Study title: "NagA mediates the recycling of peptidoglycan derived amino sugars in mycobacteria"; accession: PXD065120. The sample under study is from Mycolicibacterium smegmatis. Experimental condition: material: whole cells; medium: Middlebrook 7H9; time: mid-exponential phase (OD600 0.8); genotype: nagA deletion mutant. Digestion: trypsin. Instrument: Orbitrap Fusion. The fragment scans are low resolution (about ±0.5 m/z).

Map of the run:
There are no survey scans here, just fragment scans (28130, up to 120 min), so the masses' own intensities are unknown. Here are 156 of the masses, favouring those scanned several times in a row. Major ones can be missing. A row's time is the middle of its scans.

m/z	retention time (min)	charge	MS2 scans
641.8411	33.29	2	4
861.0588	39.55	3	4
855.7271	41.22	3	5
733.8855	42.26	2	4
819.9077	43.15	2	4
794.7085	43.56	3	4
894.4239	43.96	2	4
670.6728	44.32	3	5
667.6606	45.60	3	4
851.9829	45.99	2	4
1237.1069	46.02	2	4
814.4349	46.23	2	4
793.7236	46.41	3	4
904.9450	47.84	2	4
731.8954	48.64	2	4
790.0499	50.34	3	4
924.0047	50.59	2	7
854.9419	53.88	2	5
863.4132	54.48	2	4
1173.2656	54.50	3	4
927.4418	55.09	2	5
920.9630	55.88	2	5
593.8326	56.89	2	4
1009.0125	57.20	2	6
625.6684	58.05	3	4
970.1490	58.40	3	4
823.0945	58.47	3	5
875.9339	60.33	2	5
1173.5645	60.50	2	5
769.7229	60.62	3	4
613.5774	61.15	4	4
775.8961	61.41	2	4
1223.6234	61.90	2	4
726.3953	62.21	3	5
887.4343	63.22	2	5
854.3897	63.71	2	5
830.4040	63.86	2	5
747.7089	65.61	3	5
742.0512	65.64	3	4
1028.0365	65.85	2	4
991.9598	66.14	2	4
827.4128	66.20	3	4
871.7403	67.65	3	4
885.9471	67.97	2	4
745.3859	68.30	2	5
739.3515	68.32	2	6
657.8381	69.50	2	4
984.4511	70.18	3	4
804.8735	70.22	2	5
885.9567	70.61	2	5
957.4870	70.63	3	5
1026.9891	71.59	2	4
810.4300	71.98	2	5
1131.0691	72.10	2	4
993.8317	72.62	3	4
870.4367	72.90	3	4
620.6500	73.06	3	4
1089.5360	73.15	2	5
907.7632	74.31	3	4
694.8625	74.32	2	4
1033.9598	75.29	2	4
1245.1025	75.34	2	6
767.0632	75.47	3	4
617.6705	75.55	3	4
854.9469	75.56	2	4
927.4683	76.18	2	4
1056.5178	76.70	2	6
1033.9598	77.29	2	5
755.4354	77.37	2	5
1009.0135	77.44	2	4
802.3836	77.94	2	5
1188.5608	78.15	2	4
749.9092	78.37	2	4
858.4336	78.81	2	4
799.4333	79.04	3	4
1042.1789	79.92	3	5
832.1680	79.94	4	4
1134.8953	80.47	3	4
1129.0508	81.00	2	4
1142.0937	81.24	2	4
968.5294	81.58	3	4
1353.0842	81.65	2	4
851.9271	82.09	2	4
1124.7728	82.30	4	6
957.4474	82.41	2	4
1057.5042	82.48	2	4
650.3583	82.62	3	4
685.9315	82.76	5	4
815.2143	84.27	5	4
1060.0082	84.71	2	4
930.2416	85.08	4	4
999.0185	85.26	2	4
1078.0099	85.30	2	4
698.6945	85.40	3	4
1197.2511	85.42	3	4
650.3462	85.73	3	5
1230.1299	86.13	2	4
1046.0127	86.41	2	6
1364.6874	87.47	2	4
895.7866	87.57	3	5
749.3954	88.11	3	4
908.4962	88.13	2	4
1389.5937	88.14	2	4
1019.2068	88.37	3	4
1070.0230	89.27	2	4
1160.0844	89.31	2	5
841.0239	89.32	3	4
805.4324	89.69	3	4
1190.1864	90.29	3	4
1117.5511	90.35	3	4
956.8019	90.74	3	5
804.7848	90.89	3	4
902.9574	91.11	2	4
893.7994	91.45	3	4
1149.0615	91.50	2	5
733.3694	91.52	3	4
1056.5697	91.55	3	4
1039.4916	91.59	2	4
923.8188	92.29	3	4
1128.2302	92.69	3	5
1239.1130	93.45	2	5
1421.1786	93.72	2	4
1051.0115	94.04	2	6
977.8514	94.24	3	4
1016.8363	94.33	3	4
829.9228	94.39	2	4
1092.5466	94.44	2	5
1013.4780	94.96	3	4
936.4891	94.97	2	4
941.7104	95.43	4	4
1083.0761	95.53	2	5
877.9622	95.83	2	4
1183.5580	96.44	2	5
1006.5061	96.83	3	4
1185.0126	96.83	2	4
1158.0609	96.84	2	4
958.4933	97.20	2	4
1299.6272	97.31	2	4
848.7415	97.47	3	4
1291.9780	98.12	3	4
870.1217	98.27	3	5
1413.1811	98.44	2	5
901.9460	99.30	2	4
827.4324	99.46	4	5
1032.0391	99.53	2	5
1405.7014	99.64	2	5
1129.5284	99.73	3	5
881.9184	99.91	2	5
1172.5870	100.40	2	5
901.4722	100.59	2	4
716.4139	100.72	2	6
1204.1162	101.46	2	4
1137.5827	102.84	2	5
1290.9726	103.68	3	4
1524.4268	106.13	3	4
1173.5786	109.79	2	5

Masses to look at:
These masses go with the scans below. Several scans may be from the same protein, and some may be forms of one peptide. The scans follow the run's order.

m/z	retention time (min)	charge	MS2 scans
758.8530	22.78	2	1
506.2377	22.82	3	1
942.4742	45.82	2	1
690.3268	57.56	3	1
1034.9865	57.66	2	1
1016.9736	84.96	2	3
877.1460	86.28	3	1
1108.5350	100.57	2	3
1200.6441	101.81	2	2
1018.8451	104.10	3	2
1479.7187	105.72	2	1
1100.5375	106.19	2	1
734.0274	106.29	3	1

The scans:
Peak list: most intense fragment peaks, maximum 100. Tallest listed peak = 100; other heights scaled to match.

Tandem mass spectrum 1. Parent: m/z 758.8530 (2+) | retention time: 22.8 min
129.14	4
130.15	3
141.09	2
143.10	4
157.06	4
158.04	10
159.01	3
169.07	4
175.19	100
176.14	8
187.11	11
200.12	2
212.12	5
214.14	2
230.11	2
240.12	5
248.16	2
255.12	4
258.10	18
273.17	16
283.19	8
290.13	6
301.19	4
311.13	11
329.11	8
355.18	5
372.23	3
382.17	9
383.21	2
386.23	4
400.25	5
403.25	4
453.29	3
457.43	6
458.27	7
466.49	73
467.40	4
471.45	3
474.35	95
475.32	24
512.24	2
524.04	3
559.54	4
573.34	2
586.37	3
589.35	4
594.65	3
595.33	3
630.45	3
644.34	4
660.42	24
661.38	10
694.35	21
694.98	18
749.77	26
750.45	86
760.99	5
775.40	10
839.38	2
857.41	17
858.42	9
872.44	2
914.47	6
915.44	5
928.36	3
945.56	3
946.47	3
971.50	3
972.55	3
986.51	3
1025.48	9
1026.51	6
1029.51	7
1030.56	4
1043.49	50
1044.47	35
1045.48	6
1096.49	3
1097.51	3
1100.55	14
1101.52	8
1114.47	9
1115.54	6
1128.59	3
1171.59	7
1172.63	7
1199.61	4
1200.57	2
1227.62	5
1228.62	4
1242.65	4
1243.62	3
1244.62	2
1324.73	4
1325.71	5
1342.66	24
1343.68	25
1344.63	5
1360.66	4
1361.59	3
Ions assigned: y1+ +R (175.19), y2+ +D (290.13), y3+ +I (403.25), y4+ +A (474.35), y5+ +D (589.35), y6+ +A (660.42), y7+ +D (775.40), y8++ +R (466.49), y14++ (694.35), b2+ +EG (187.11), b3+ +A (258.10), b4+ +A (329.11), b5+ +A (400.25), b7+ +AD (586.37), b9+ +RD (857.41), b10+ +A (928.36), b11+ +D (1043.49), b12+ +A (1114.47), b13+ +I (1227.62), b14+ +D (1342.66), y1-NH3+ (158.04), y2-NH3+ (273.17), y3-NH3+ (386.23), y8-NH3+ (914.47), y9-NH3+ (1029.51), y10-NH3+ (1100.55), y11-NH3+ (1171.59), y12-NH3+ (1242.65), b2-H2O+ (169.07), b3-H2O+ (240.12), b4-H2O+ (311.13), b5-H2O+ (382.17), b6-H2O+ (453.29), b9-H2O+ (839.38), b11-H2O+ (1025.48), b12-H2O+ (1096.49), b12-NH3+ (1097.51), a3+ (230.11), a4+ (301.19), a5+ (372.23), a13+ (1199.61), parent-H2O++ (749.77), y4+ 13C (475.32), y6+ 13C (661.38), b9+ 13C (858.42), y9-NH3+ 13C (1030.56), b11+ 13C (1044.47), y10-NH3+ 13C (1101.52), b12+ 13C (1115.54), b13+ 13C (1228.62), y12-NH3+ 13C (1243.62), b14+ 13C (1343.68)
Likeliest peptide: EGAAAADRDADAIDR
Reliability: 99%
Source protein: F420-dependent glucose-6-phosphate dehydrogenase (fgd, A0QQJ4)

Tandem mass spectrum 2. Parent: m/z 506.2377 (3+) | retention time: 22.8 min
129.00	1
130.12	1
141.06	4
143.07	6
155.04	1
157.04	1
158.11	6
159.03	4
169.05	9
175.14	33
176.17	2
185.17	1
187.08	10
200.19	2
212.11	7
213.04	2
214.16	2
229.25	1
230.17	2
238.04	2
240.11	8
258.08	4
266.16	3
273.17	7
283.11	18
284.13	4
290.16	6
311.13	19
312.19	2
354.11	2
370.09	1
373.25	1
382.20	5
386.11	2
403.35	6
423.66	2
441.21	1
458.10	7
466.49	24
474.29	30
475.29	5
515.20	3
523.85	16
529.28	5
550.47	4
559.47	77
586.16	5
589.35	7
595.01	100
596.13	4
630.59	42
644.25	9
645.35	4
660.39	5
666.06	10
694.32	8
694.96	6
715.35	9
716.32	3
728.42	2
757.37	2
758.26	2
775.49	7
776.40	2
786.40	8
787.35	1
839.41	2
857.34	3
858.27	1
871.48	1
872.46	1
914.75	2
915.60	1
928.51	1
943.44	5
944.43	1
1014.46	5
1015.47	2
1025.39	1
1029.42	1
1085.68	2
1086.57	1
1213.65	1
The same neutral mass as scan 1, at another charge and at about the same time. Shared peaks include scan 1's y2+, y3+, y4+, y5+, y6+, y7+, y8++ and y14++.
Ions assigned: y1+ +R (175.14), y2+ +D (290.16), y3+ +I (403.35), y4+ +A (474.29), y5+ +D (589.35), y6+ +A (660.39), y7+ +D (775.49), y8++ +R (466.49), y9++ +D (523.85), y10++ +A (559.47), y11++ +A (595.01), y12++ +A (630.59), y13++ +A (666.06), y14++ +G (694.32), b2+ +EG (187.08), b3+ +A (258.08), b9+ (857.34), y1-NH3+ (158.11), y2-NH3+ (273.17), y7-H2O+ (757.37), b2-H2O+ (169.05), b3-H2O+ (240.11), b4-H2O+ (311.13), b5-H2O+ (382.20), y4+ 13C (475.29), y7+ 13C (776.40), b9+ 13C (858.27)
Likeliest peptide: EGAAAADRDADAIDR
Reliability: 99%
Source protein: F420-dependent glucose-6-phosphate dehydrogenase (fgd, A0QQJ4)

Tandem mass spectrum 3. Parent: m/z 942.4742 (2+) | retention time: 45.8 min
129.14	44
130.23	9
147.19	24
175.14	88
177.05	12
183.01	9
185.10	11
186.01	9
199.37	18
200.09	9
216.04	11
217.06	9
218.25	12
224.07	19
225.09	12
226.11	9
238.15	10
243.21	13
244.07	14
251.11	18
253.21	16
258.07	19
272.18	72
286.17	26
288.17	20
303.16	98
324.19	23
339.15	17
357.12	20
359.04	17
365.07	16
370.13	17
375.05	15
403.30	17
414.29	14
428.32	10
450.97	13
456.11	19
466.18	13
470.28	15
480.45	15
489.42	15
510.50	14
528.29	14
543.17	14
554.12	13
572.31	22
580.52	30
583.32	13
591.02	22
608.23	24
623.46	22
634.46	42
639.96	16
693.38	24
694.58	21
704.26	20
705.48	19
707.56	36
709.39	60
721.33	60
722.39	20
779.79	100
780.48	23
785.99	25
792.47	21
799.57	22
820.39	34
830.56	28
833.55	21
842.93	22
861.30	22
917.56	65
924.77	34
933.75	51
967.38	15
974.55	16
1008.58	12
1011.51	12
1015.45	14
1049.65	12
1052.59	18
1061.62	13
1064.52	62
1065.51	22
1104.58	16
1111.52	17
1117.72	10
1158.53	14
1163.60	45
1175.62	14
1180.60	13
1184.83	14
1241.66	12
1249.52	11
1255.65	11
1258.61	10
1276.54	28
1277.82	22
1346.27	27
Ions assigned: y1+ +R (175.14), y2+ +Q (303.16), y6+ (709.39), y7+ +A (780.48), y8+ +H (917.56), y9+ +F (1064.52), y10+ +V (1163.60), y11+ +L (1276.54), y12++ +H (707.56), b2+ +WG (244.07), b3+ +L (357.12), b5+ +NH (608.23), b6+ +L (721.33), b7+ +V (820.39), b9+ +FH (1104.58), b10+ +A (1175.62), y2-NH3+ (286.17), y11-H2O+ (1258.61), b3-H2O+ (339.15), b6-NH3+ (704.26), b11-NH3+ (1255.65), a2+ (216.04), a6+ (693.38), a7+ (792.47), parent-H2O++ (933.75), b6+ 13C (722.39), y9+ 13C (1065.51)
Likeliest peptide: WGLNHLVFHAPGHDQR
Reliability: 99%
Source protein: F420-dependent glucose-6-phosphate dehydrogenase (fgd, A0QQJ4)

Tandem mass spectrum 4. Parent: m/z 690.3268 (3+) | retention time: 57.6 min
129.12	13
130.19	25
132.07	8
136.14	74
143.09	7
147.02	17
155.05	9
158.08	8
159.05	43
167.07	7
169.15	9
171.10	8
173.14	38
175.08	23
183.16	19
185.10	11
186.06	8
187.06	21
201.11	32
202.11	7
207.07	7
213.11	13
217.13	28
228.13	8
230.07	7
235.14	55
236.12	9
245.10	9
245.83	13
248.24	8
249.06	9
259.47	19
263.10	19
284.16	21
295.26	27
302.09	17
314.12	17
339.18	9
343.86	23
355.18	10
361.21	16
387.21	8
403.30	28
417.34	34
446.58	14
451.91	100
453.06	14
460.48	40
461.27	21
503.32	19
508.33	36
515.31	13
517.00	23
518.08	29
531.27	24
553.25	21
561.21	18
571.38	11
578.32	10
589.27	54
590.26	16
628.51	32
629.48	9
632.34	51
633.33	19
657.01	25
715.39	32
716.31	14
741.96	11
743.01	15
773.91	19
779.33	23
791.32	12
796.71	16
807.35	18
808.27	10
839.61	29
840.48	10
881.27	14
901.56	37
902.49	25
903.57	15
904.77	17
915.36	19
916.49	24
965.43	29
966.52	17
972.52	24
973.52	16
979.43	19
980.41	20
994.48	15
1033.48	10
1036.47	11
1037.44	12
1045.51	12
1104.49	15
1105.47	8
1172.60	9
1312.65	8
Ions assigned: y1+ +R (175.08), y3+ +GE (361.21), y5+ +AV (531.27), y6+ +T (632.34), y7+ +M(+15.99) (779.33), y8+ +W (965.43), y9+ +A (1036.47), b6+ (589.27), b6++ (295.26), b7++ +P (343.86), b8++ +F (417.34), b10+ +SL (1033.48), b11+ +A (1104.49), b11++ (553.25), y1-NH3+ (158.08), b2-H2O+ (249.06), b9-H2O++ (451.91), b10-H2O++ (508.33), a6+ (561.21), b9++ or y4+ (460.48), imm. W (159.05), b6+ 13C (590.26), y6+ 13C (633.33), b11+ 13C (1105.47)
Likeliest peptide: HEGGHAPFSLAWM(+15.99)TAVGER
Reliability: 99%
Source protein: F420-dependent glucose-6-phosphate dehydrogenase (fgd, A0QQJ4)

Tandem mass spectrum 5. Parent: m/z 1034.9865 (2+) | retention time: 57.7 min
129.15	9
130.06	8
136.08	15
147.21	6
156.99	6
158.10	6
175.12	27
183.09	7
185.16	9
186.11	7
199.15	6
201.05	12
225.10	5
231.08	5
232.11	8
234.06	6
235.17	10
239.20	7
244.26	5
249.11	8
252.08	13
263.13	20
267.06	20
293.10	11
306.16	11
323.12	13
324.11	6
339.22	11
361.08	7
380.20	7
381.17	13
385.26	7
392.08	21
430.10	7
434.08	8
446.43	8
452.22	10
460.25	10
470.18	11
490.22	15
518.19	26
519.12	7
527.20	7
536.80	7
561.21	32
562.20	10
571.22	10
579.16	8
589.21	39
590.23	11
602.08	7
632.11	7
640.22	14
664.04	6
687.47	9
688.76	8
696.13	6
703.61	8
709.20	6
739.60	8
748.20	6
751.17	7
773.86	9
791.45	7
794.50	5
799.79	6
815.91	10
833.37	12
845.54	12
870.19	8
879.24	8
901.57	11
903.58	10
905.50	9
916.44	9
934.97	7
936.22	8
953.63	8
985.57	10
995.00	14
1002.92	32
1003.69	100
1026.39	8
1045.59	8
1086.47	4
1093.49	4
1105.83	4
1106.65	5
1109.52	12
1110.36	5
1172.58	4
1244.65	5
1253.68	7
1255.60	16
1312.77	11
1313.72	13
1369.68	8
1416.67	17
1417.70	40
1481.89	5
Same neutral mass as scan 4, at another charge and at about the same time. Shared peaks include that scan's b6+, y1+ and y3+.
Ions assigned: y1+ +R (175.12), y3+ +GE (361.08), y4+ +V (460.25), b2+ +HE (267.06), b3+ +G (324.11), b4+ +G (381.17), b5+ +H (518.19), b6+ +A (589.21), b8+ +PF (833.37), y1-NH3+ (158.10), b2-H2O+ (249.11), b3-H2O+ (306.16), b6-H2O+ (571.22), b11-H2O+ (1086.47), a2+ (239.20), a5+ (490.22), a6+ (561.21), b5+ 13C (519.12), b6+ 13C (590.23)
Likeliest peptide: HEGGHAPFSLAWM(+15.99)TAVGER
Reliability: 99%
Source protein: F420-dependent glucose-6-phosphate dehydrogenase (fgd, A0QQJ4)

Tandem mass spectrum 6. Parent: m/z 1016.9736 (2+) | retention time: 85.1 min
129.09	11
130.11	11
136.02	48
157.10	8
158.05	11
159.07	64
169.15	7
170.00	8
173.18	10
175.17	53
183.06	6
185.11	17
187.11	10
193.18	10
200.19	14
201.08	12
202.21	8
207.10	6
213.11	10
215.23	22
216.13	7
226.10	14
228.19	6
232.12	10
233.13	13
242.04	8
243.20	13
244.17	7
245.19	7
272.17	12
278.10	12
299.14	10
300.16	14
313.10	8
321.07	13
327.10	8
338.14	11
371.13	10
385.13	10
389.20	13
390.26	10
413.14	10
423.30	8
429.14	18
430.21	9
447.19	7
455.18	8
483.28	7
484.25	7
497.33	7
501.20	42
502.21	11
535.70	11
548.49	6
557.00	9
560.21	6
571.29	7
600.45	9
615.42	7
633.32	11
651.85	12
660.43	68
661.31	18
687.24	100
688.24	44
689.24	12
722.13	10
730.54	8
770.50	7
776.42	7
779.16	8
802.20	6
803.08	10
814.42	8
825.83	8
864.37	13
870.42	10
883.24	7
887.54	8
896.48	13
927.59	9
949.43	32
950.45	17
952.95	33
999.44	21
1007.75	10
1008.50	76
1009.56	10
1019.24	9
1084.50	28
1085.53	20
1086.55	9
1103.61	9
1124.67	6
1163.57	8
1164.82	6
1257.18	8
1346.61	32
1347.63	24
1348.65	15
Ions assigned: y1+ +R (175.17), y2+ +Y (338.14), y3+ +Y (501.20), y5+ +GE (687.24), y6+ +D (802.20), y7+ +F (949.43), y9+ +VD (1163.57), y10++ +R (660.43), y13++ +LGD (803.08), y15++ +LW (952.95), b2+ +EL (243.20), b3+ +W (429.14), b7+ (870.42), b9+ +VD (1084.50), b11+ +FD (1346.61), y1-H2O+ (157.10), y1-NH3+ (158.05), y3-H2O+ (483.28), y3-NH3+ (484.25), a5+ (571.29), imm. Y (136.02), imm. W (159.07), y3+ 13C (502.21), y5+ 13C (688.24), y7+ 13C (950.45), b9+ 13C (1085.53), b11+ 13C (1347.63)
Likeliest peptide: ELWLGDRVDFDGEYYR
Reliability: 99%
Source protein: F420-dependent glucose-6-phosphate dehydrogenase (fgd, A0QQJ4)

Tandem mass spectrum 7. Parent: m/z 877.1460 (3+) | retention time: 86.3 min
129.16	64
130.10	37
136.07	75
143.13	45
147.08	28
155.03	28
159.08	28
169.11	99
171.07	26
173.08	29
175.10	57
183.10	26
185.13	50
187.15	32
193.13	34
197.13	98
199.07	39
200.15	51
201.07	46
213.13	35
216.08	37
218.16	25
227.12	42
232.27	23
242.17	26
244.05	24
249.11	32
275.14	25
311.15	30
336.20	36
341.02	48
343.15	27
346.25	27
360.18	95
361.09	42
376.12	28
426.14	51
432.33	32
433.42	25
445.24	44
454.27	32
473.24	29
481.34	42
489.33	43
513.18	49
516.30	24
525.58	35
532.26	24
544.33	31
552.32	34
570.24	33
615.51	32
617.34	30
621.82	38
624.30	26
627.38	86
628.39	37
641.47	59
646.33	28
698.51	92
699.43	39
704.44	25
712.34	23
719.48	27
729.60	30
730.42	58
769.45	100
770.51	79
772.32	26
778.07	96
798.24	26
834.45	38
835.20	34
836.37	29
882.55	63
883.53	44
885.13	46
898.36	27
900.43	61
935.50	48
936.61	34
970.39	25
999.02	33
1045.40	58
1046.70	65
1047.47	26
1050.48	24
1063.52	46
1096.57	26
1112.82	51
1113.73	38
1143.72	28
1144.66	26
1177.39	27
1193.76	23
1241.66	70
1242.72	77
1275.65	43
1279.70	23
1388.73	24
Ions assigned: y1+ +K (147.08), y2+ +A (218.16), y3++ +V (159.08), y6+ +GPV (570.24), y7+ +G (627.38), y8+ +A (698.51), y9+ +A (769.45), y10+ +I (882.55), y12+ +VY (1144.66), y13+ +P (1241.66), y13++ (621.82), b5+ (445.24), b9+ (935.50), b13+ (1275.65), b14+ +I (1388.73), y2-H2O+ (200.15), y6-H2O+ (552.32), b7-NH3+ (704.44), b22-NH3++ or b22-H2O++ (1050.48), imm. Y (136.07), y7+ 13C (628.39), y8+ 13C (699.43), y10+ 13C (883.53), b9+ 13C (936.61)
Likeliest peptide: TKGASIYDVPEGGIPVYIAAGGPVVAK
Reliability: 99%
Source protein: F420-dependent glucose-6-phosphate dehydrogenase (fgd, A0QQJ4)

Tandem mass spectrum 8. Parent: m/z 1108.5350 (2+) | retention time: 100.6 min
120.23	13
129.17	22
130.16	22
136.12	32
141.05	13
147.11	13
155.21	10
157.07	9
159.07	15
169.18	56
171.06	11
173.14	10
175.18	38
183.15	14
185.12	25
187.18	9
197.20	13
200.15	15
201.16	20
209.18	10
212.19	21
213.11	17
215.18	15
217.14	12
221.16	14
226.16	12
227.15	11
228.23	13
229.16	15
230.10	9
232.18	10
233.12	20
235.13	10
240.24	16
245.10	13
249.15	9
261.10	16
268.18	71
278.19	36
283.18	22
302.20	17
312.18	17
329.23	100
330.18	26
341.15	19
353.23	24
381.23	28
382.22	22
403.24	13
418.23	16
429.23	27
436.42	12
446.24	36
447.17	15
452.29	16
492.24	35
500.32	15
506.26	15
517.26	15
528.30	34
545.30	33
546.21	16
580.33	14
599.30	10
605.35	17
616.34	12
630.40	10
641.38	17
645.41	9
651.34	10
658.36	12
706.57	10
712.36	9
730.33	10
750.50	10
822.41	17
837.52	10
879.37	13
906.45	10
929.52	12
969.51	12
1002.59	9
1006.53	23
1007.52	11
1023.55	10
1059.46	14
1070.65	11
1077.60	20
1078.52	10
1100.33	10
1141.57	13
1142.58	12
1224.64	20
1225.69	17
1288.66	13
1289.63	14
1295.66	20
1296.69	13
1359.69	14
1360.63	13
Ions assigned: y1+ +R (175.18), y2+ +G (232.18), y3+ +P (329.23), y4+ +Y (492.24), y5+ +L (605.35), y7+ +GC(+57.02) (822.41), y8+ +M(+15.99) (969.51), y9+ +T (1070.65), y10+ +A (1141.57), y11+ +F (1288.66), y12+ +A (1359.69), b2+ +YN (278.19), b4+ +PA (446.24), b5+ +V (545.30), b6+ +I (658.36), y2-NH3+ (215.18), y3-NH3+ (312.18), b2-NH3+ (261.10), b4-NH3+ (429.23), b5-NH3+ (528.30), b6-NH3+ (641.38), b7-NH3+ (712.36), a4+ (418.23), a5+ (517.26), a6+ (630.40), imm. F (120.23), y12+ 13C (1360.63)
Likeliest peptide: YNPAVIAQAFATM(+15.99)GC(+57.02)LYPGR
Reliability: 99%
Source protein: F420-dependent glucose-6-phosphate dehydrogenase (fgd, A0QQJ4)

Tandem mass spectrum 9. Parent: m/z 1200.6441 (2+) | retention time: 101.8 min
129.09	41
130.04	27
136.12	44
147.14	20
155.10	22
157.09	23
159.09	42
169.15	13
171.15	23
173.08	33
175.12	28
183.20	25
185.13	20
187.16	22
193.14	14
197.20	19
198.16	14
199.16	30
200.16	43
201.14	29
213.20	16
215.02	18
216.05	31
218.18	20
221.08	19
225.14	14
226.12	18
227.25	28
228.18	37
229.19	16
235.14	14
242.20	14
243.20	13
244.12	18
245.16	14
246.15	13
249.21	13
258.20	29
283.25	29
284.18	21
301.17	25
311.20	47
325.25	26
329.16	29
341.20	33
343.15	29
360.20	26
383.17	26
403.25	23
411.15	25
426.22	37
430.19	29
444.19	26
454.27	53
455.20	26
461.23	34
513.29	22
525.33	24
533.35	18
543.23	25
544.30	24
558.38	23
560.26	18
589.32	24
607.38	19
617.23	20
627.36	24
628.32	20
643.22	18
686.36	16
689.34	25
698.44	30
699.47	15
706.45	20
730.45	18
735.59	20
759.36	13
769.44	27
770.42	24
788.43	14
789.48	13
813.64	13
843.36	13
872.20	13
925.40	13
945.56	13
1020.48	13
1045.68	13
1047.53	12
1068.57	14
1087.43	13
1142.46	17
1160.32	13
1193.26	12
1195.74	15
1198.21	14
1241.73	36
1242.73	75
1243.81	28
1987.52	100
Against scan 7, the neutral mass is about 229.14 Da lighter. Shared peaks include that scan's y1+, y2+, y7+, y8+, y9+ and y13+. Shifted by that mass: scan 7's b5+ to 216.05 (b3+ here).
Ions assigned: y1+ +K (147.14), y2+ +A (218.18), y5+ +PVV (513.29), y7+ +GG (627.36), y8+ +A (698.44), y9+ +A (769.44), y11+ +YI (1045.68), y13+ +PV (1241.73), b2+ +GA (129.09), b3+ +S (216.05), b4+ +I (329.16), b6+ +YD (607.38), y2-H2O+ (200.16), b4-H2O+ (311.20), b6-H2O+ (589.32), a4+ (301.17), b7+ or y15++ (706.45), imm. Y (136.12), y8+ 13C (699.47)
Likeliest peptide: GASIYDVPEGGIPVYIAAGGPVVAK
Reliability: 98%
Source protein: F420-dependent glucose-6-phosphate dehydrogenase (fgd, A0QQJ4)

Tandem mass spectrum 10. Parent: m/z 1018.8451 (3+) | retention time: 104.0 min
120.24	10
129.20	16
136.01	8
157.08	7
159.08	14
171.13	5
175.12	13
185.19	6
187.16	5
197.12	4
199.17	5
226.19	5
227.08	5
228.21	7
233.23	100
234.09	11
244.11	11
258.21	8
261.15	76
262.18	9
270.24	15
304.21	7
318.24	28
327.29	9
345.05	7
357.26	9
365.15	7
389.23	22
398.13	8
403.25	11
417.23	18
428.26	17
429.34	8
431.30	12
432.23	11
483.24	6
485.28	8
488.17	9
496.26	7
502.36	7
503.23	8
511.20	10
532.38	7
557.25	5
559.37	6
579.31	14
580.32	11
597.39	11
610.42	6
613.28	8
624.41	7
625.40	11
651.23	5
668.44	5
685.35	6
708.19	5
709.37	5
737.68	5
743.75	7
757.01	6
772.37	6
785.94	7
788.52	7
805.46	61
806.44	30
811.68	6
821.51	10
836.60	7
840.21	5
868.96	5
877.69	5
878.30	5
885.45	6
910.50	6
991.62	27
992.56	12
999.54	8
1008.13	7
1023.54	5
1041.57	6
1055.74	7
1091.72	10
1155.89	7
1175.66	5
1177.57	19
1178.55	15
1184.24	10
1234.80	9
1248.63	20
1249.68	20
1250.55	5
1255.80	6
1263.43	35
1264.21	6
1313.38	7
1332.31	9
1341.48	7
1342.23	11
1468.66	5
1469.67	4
Ions assigned: y1+ +R (175.12), y2+ +E (304.21), y3+ +K (432.23), y4+ +F (579.31), y6+ +PE (805.46), y7+ +W (991.62), y7++ (496.26), y9+ +GE (1177.57), y10+ +A (1248.63), y12+ +GY (1468.66), y18++ (1055.74), y21++ +GEA (1184.24), y22++ +T (1234.80), y23++ +G (1263.43), b2+ +IF (261.15), b4+ +LG (431.30), y1-H2O+ (157.08), y25-H2O++ (1332.31), b21-H2O++ (1023.54), a2+ (233.23), a5+ (502.36), a6+ (559.37), a4+ or y6++ (403.25), imm. Y (136.01), imm. W (159.08), y6+ 13C (806.44), y7+ 13C (992.56), y9+ 13C (1178.55), y12+ 13C (1469.67)
Likeliest peptide: IFLGVGTGEALNEIATGYAGEWPEFKER
Reliability: 99%
Source protein: F420-dependent glucose-6-phosphate dehydrogenase (fgd, A0QQJ4)

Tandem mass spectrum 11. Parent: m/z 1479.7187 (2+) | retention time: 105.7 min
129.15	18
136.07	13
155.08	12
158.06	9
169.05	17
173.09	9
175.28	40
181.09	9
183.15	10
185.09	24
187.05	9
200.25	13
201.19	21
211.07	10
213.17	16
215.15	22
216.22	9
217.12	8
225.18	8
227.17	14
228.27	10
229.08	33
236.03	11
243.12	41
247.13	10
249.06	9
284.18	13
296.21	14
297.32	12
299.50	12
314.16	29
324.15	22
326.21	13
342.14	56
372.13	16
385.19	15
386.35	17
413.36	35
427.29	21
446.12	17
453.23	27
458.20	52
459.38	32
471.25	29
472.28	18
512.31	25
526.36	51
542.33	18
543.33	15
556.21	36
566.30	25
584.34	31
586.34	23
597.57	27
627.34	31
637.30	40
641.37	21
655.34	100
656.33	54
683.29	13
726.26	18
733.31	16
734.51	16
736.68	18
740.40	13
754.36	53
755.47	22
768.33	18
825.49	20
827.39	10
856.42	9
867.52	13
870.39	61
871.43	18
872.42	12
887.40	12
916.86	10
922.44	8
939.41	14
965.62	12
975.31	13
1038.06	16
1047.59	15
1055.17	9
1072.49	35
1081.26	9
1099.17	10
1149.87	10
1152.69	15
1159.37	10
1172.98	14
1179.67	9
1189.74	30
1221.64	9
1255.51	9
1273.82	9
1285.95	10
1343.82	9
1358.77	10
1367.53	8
Ions assigned: y1+ +R (175.28), y3+ +PW (458.20), y4+ +Q (586.34), y5+ +F (733.31), y6+ +H (870.39), y8+ +SD (1072.49), y21++ (1152.69), y25++ (1358.77), b2+ +EL (243.12), b3+ +V (342.14), b4+ +E (471.25), b5+ +L (584.34), b6+ +A (655.34), b7+ +V (754.36), b8+ +L (867.52), y1-NH3+ (158.06), b2-H2O+ (225.18), b3-H2O+ (324.15), b4-H2O+ (453.23), b5-H2O+ (566.30), b6-H2O+ (637.30), a2+ (215.15), a3+ (314.16), a6+ (627.34), b6+ 13C (656.33), b7+ 13C (755.47), y6+ 13C (871.43)
Likeliest peptide: ELVELAVLAESAGMDSATVSDHFQPWR
Reliability: 99%
Source protein: F420-dependent glucose-6-phosphate dehydrogenase (fgd, A0QQJ4)

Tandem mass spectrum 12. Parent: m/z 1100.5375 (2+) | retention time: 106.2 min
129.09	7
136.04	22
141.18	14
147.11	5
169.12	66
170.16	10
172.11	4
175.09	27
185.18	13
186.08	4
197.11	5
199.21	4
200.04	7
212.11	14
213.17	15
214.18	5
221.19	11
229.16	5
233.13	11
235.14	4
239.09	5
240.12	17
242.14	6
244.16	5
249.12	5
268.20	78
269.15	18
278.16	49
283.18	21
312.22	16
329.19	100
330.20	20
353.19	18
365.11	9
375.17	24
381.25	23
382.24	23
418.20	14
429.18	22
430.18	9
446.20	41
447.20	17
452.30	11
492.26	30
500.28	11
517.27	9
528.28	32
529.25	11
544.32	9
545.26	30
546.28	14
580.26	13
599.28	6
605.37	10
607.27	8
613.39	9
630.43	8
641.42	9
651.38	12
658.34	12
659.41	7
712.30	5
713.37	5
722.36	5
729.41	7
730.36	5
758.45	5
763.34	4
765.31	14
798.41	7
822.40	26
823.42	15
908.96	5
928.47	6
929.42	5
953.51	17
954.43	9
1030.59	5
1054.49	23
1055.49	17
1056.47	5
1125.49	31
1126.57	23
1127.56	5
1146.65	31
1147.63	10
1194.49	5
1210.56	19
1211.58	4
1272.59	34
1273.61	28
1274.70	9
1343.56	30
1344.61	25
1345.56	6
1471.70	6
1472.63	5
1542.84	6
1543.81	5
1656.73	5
Against scan 8, this peptide measures about 16.00 Da lighter. Shared peaks include scan 8's b4+, b5+, b6+, y1+, y3+, y4+, y5+ and y7+. Shifted by that mass: that scan's y8+ to 953.51, y9+ to 1054.49, y10+ to 1125.49, y11+ to 1272.59, y12+ to 1343.56.
Ions assigned: y1+ +R (175.09), y3+ +PG (329.19), y4+ +Y (492.26), y5+ +L (605.37), y6+ +C(+57.02) (765.31), y7+ +G (822.40), y8+ +M (953.51), y9+ +T (1054.49), y10+ +A (1125.49), y11+ +F (1272.59), y12+ +A (1343.56), y13+ +Q (1471.70), y14+ +A (1542.84), b2+ +YN (278.16), b3+ +P (375.17), b4+ +A (446.20), b5+ +V (545.26), b6+ +I (658.34), b7+ +A (729.41), b9+ +QA (928.47), b11+ +FA (1146.65), y3-NH3+ (312.22), b4-NH3+ (429.18), b5-NH3+ (528.28), b6-NH3+ (641.42), b7-NH3+ (712.30), a4+ (418.20), a5+ (517.27), a6+ (630.43), b4-NH3+ 13C (430.18), b4+ 13C (447.20), b5-NH3+ 13C (529.25), b5+ 13C (546.28), b6+ 13C (659.41), y7+ 13C (823.42), y8+ 13C (954.43), y9+ 13C (1055.49), y10+ 13C (1126.57), b11+ 13C (1147.63), y11+ 13C (1273.61), y12+ 13C (1344.61), y13+ 13C (1472.63), y14+ 13C (1543.81)
Likeliest peptide: YNPAVIAQAFATMGC(+57.02)LYPGR
Reliability: 99%
Source protein: F420-dependent glucose-6-phosphate dehydrogenase (fgd, A0QQJ4)

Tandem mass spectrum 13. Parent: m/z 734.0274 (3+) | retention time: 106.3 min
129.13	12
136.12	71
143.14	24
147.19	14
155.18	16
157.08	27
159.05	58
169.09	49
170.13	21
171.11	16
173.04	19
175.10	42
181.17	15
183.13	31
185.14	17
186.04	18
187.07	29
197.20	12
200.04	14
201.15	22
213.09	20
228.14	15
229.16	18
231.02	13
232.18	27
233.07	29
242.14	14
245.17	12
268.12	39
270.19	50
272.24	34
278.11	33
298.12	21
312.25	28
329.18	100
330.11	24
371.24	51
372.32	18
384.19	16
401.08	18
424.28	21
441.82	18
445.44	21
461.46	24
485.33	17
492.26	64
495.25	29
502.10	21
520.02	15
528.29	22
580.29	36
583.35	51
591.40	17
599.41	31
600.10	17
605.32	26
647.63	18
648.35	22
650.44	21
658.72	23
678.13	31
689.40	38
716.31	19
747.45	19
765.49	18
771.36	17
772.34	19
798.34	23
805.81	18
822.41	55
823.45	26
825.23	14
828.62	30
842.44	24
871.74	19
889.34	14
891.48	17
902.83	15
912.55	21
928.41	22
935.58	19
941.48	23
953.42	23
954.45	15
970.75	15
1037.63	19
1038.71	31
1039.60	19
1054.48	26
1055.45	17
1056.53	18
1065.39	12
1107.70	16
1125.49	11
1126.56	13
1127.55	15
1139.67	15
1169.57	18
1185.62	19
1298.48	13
The same neutral mass as scan 12, at another charge and at about the same time. Recurring here: scan 12's y3+, y4+, y5+, y6+, y7+, y8+, y9+ and y10+.
Ions assigned: y1+ +R (175.10), y2+ +G (232.18), y3+ +P (329.18), y4+ +Y (492.26), y5+ +L (605.32), y6+ +C(+57.02) (765.49), y7+ +G (822.41), y8+ +M (953.42), y9+ +T (1054.48), y10+ +A (1125.49), y14++ (772.34), y15++ +I (828.62), b2+ +YN (278.11), b9+ (928.41), b15++ (798.34), y1-H2O+ (157.08), imm. Y (136.12), y7+ 13C (823.45), y8+ 13C (954.45), y9+ 13C (1055.45)
Likeliest peptide: YNPAVIAQAFATMGC(+57.02)LYPGR
Reliability: 99%
Source protein: F420-dependent glucose-6-phosphate dehydrogenase (fgd, A0QQJ4)

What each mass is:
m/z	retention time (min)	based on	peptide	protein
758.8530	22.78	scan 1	EGAAAADRDADAIDR	fgd
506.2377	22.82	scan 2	EGAAAADRDADAIDR	fgd
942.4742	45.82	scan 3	WGLNHLVFHAPGHDQR	fgd
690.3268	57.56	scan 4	HEGGHAPFSLAWM(+15.99)TAVGER	fgd
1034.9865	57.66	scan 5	HEGGHAPFSLAWM(+15.99)TAVGER	fgd
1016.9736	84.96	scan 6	ELWLGDRVDFDGEYYR	fgd
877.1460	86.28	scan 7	TKGASIYDVPEGGIPVYIAAGGPVVAK	fgd
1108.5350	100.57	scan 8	YNPAVIAQAFATM(+15.99)GC(+57.02)LYPGR	fgd
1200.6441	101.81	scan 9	GASIYDVPEGGIPVYIAAGGPVVAK	fgd
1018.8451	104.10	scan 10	IFLGVGTGEALNEIATGYAGEWPEFKER	fgd
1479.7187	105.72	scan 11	ELVELAVLAESAGMDSATVSDHFQPWR	fgd
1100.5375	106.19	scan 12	YNPAVIAQAFATMGC(+57.02)LYPGR	fgd
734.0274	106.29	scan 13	YNPAVIAQAFATMGC(+57.02)LYPGR	fgd

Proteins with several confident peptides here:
- Scans 1, 2, 3, 4, 5, 6, 7, 8, 9, 10, 11, 12 and 13: 9 peptides of F420-dependent glucose-6-phosphate dehydrogenase (fgd, A0QQJ4). These scans cover residues 19-64, 81-128, 141-183, 213-227 and 303-318 of its 336 residues.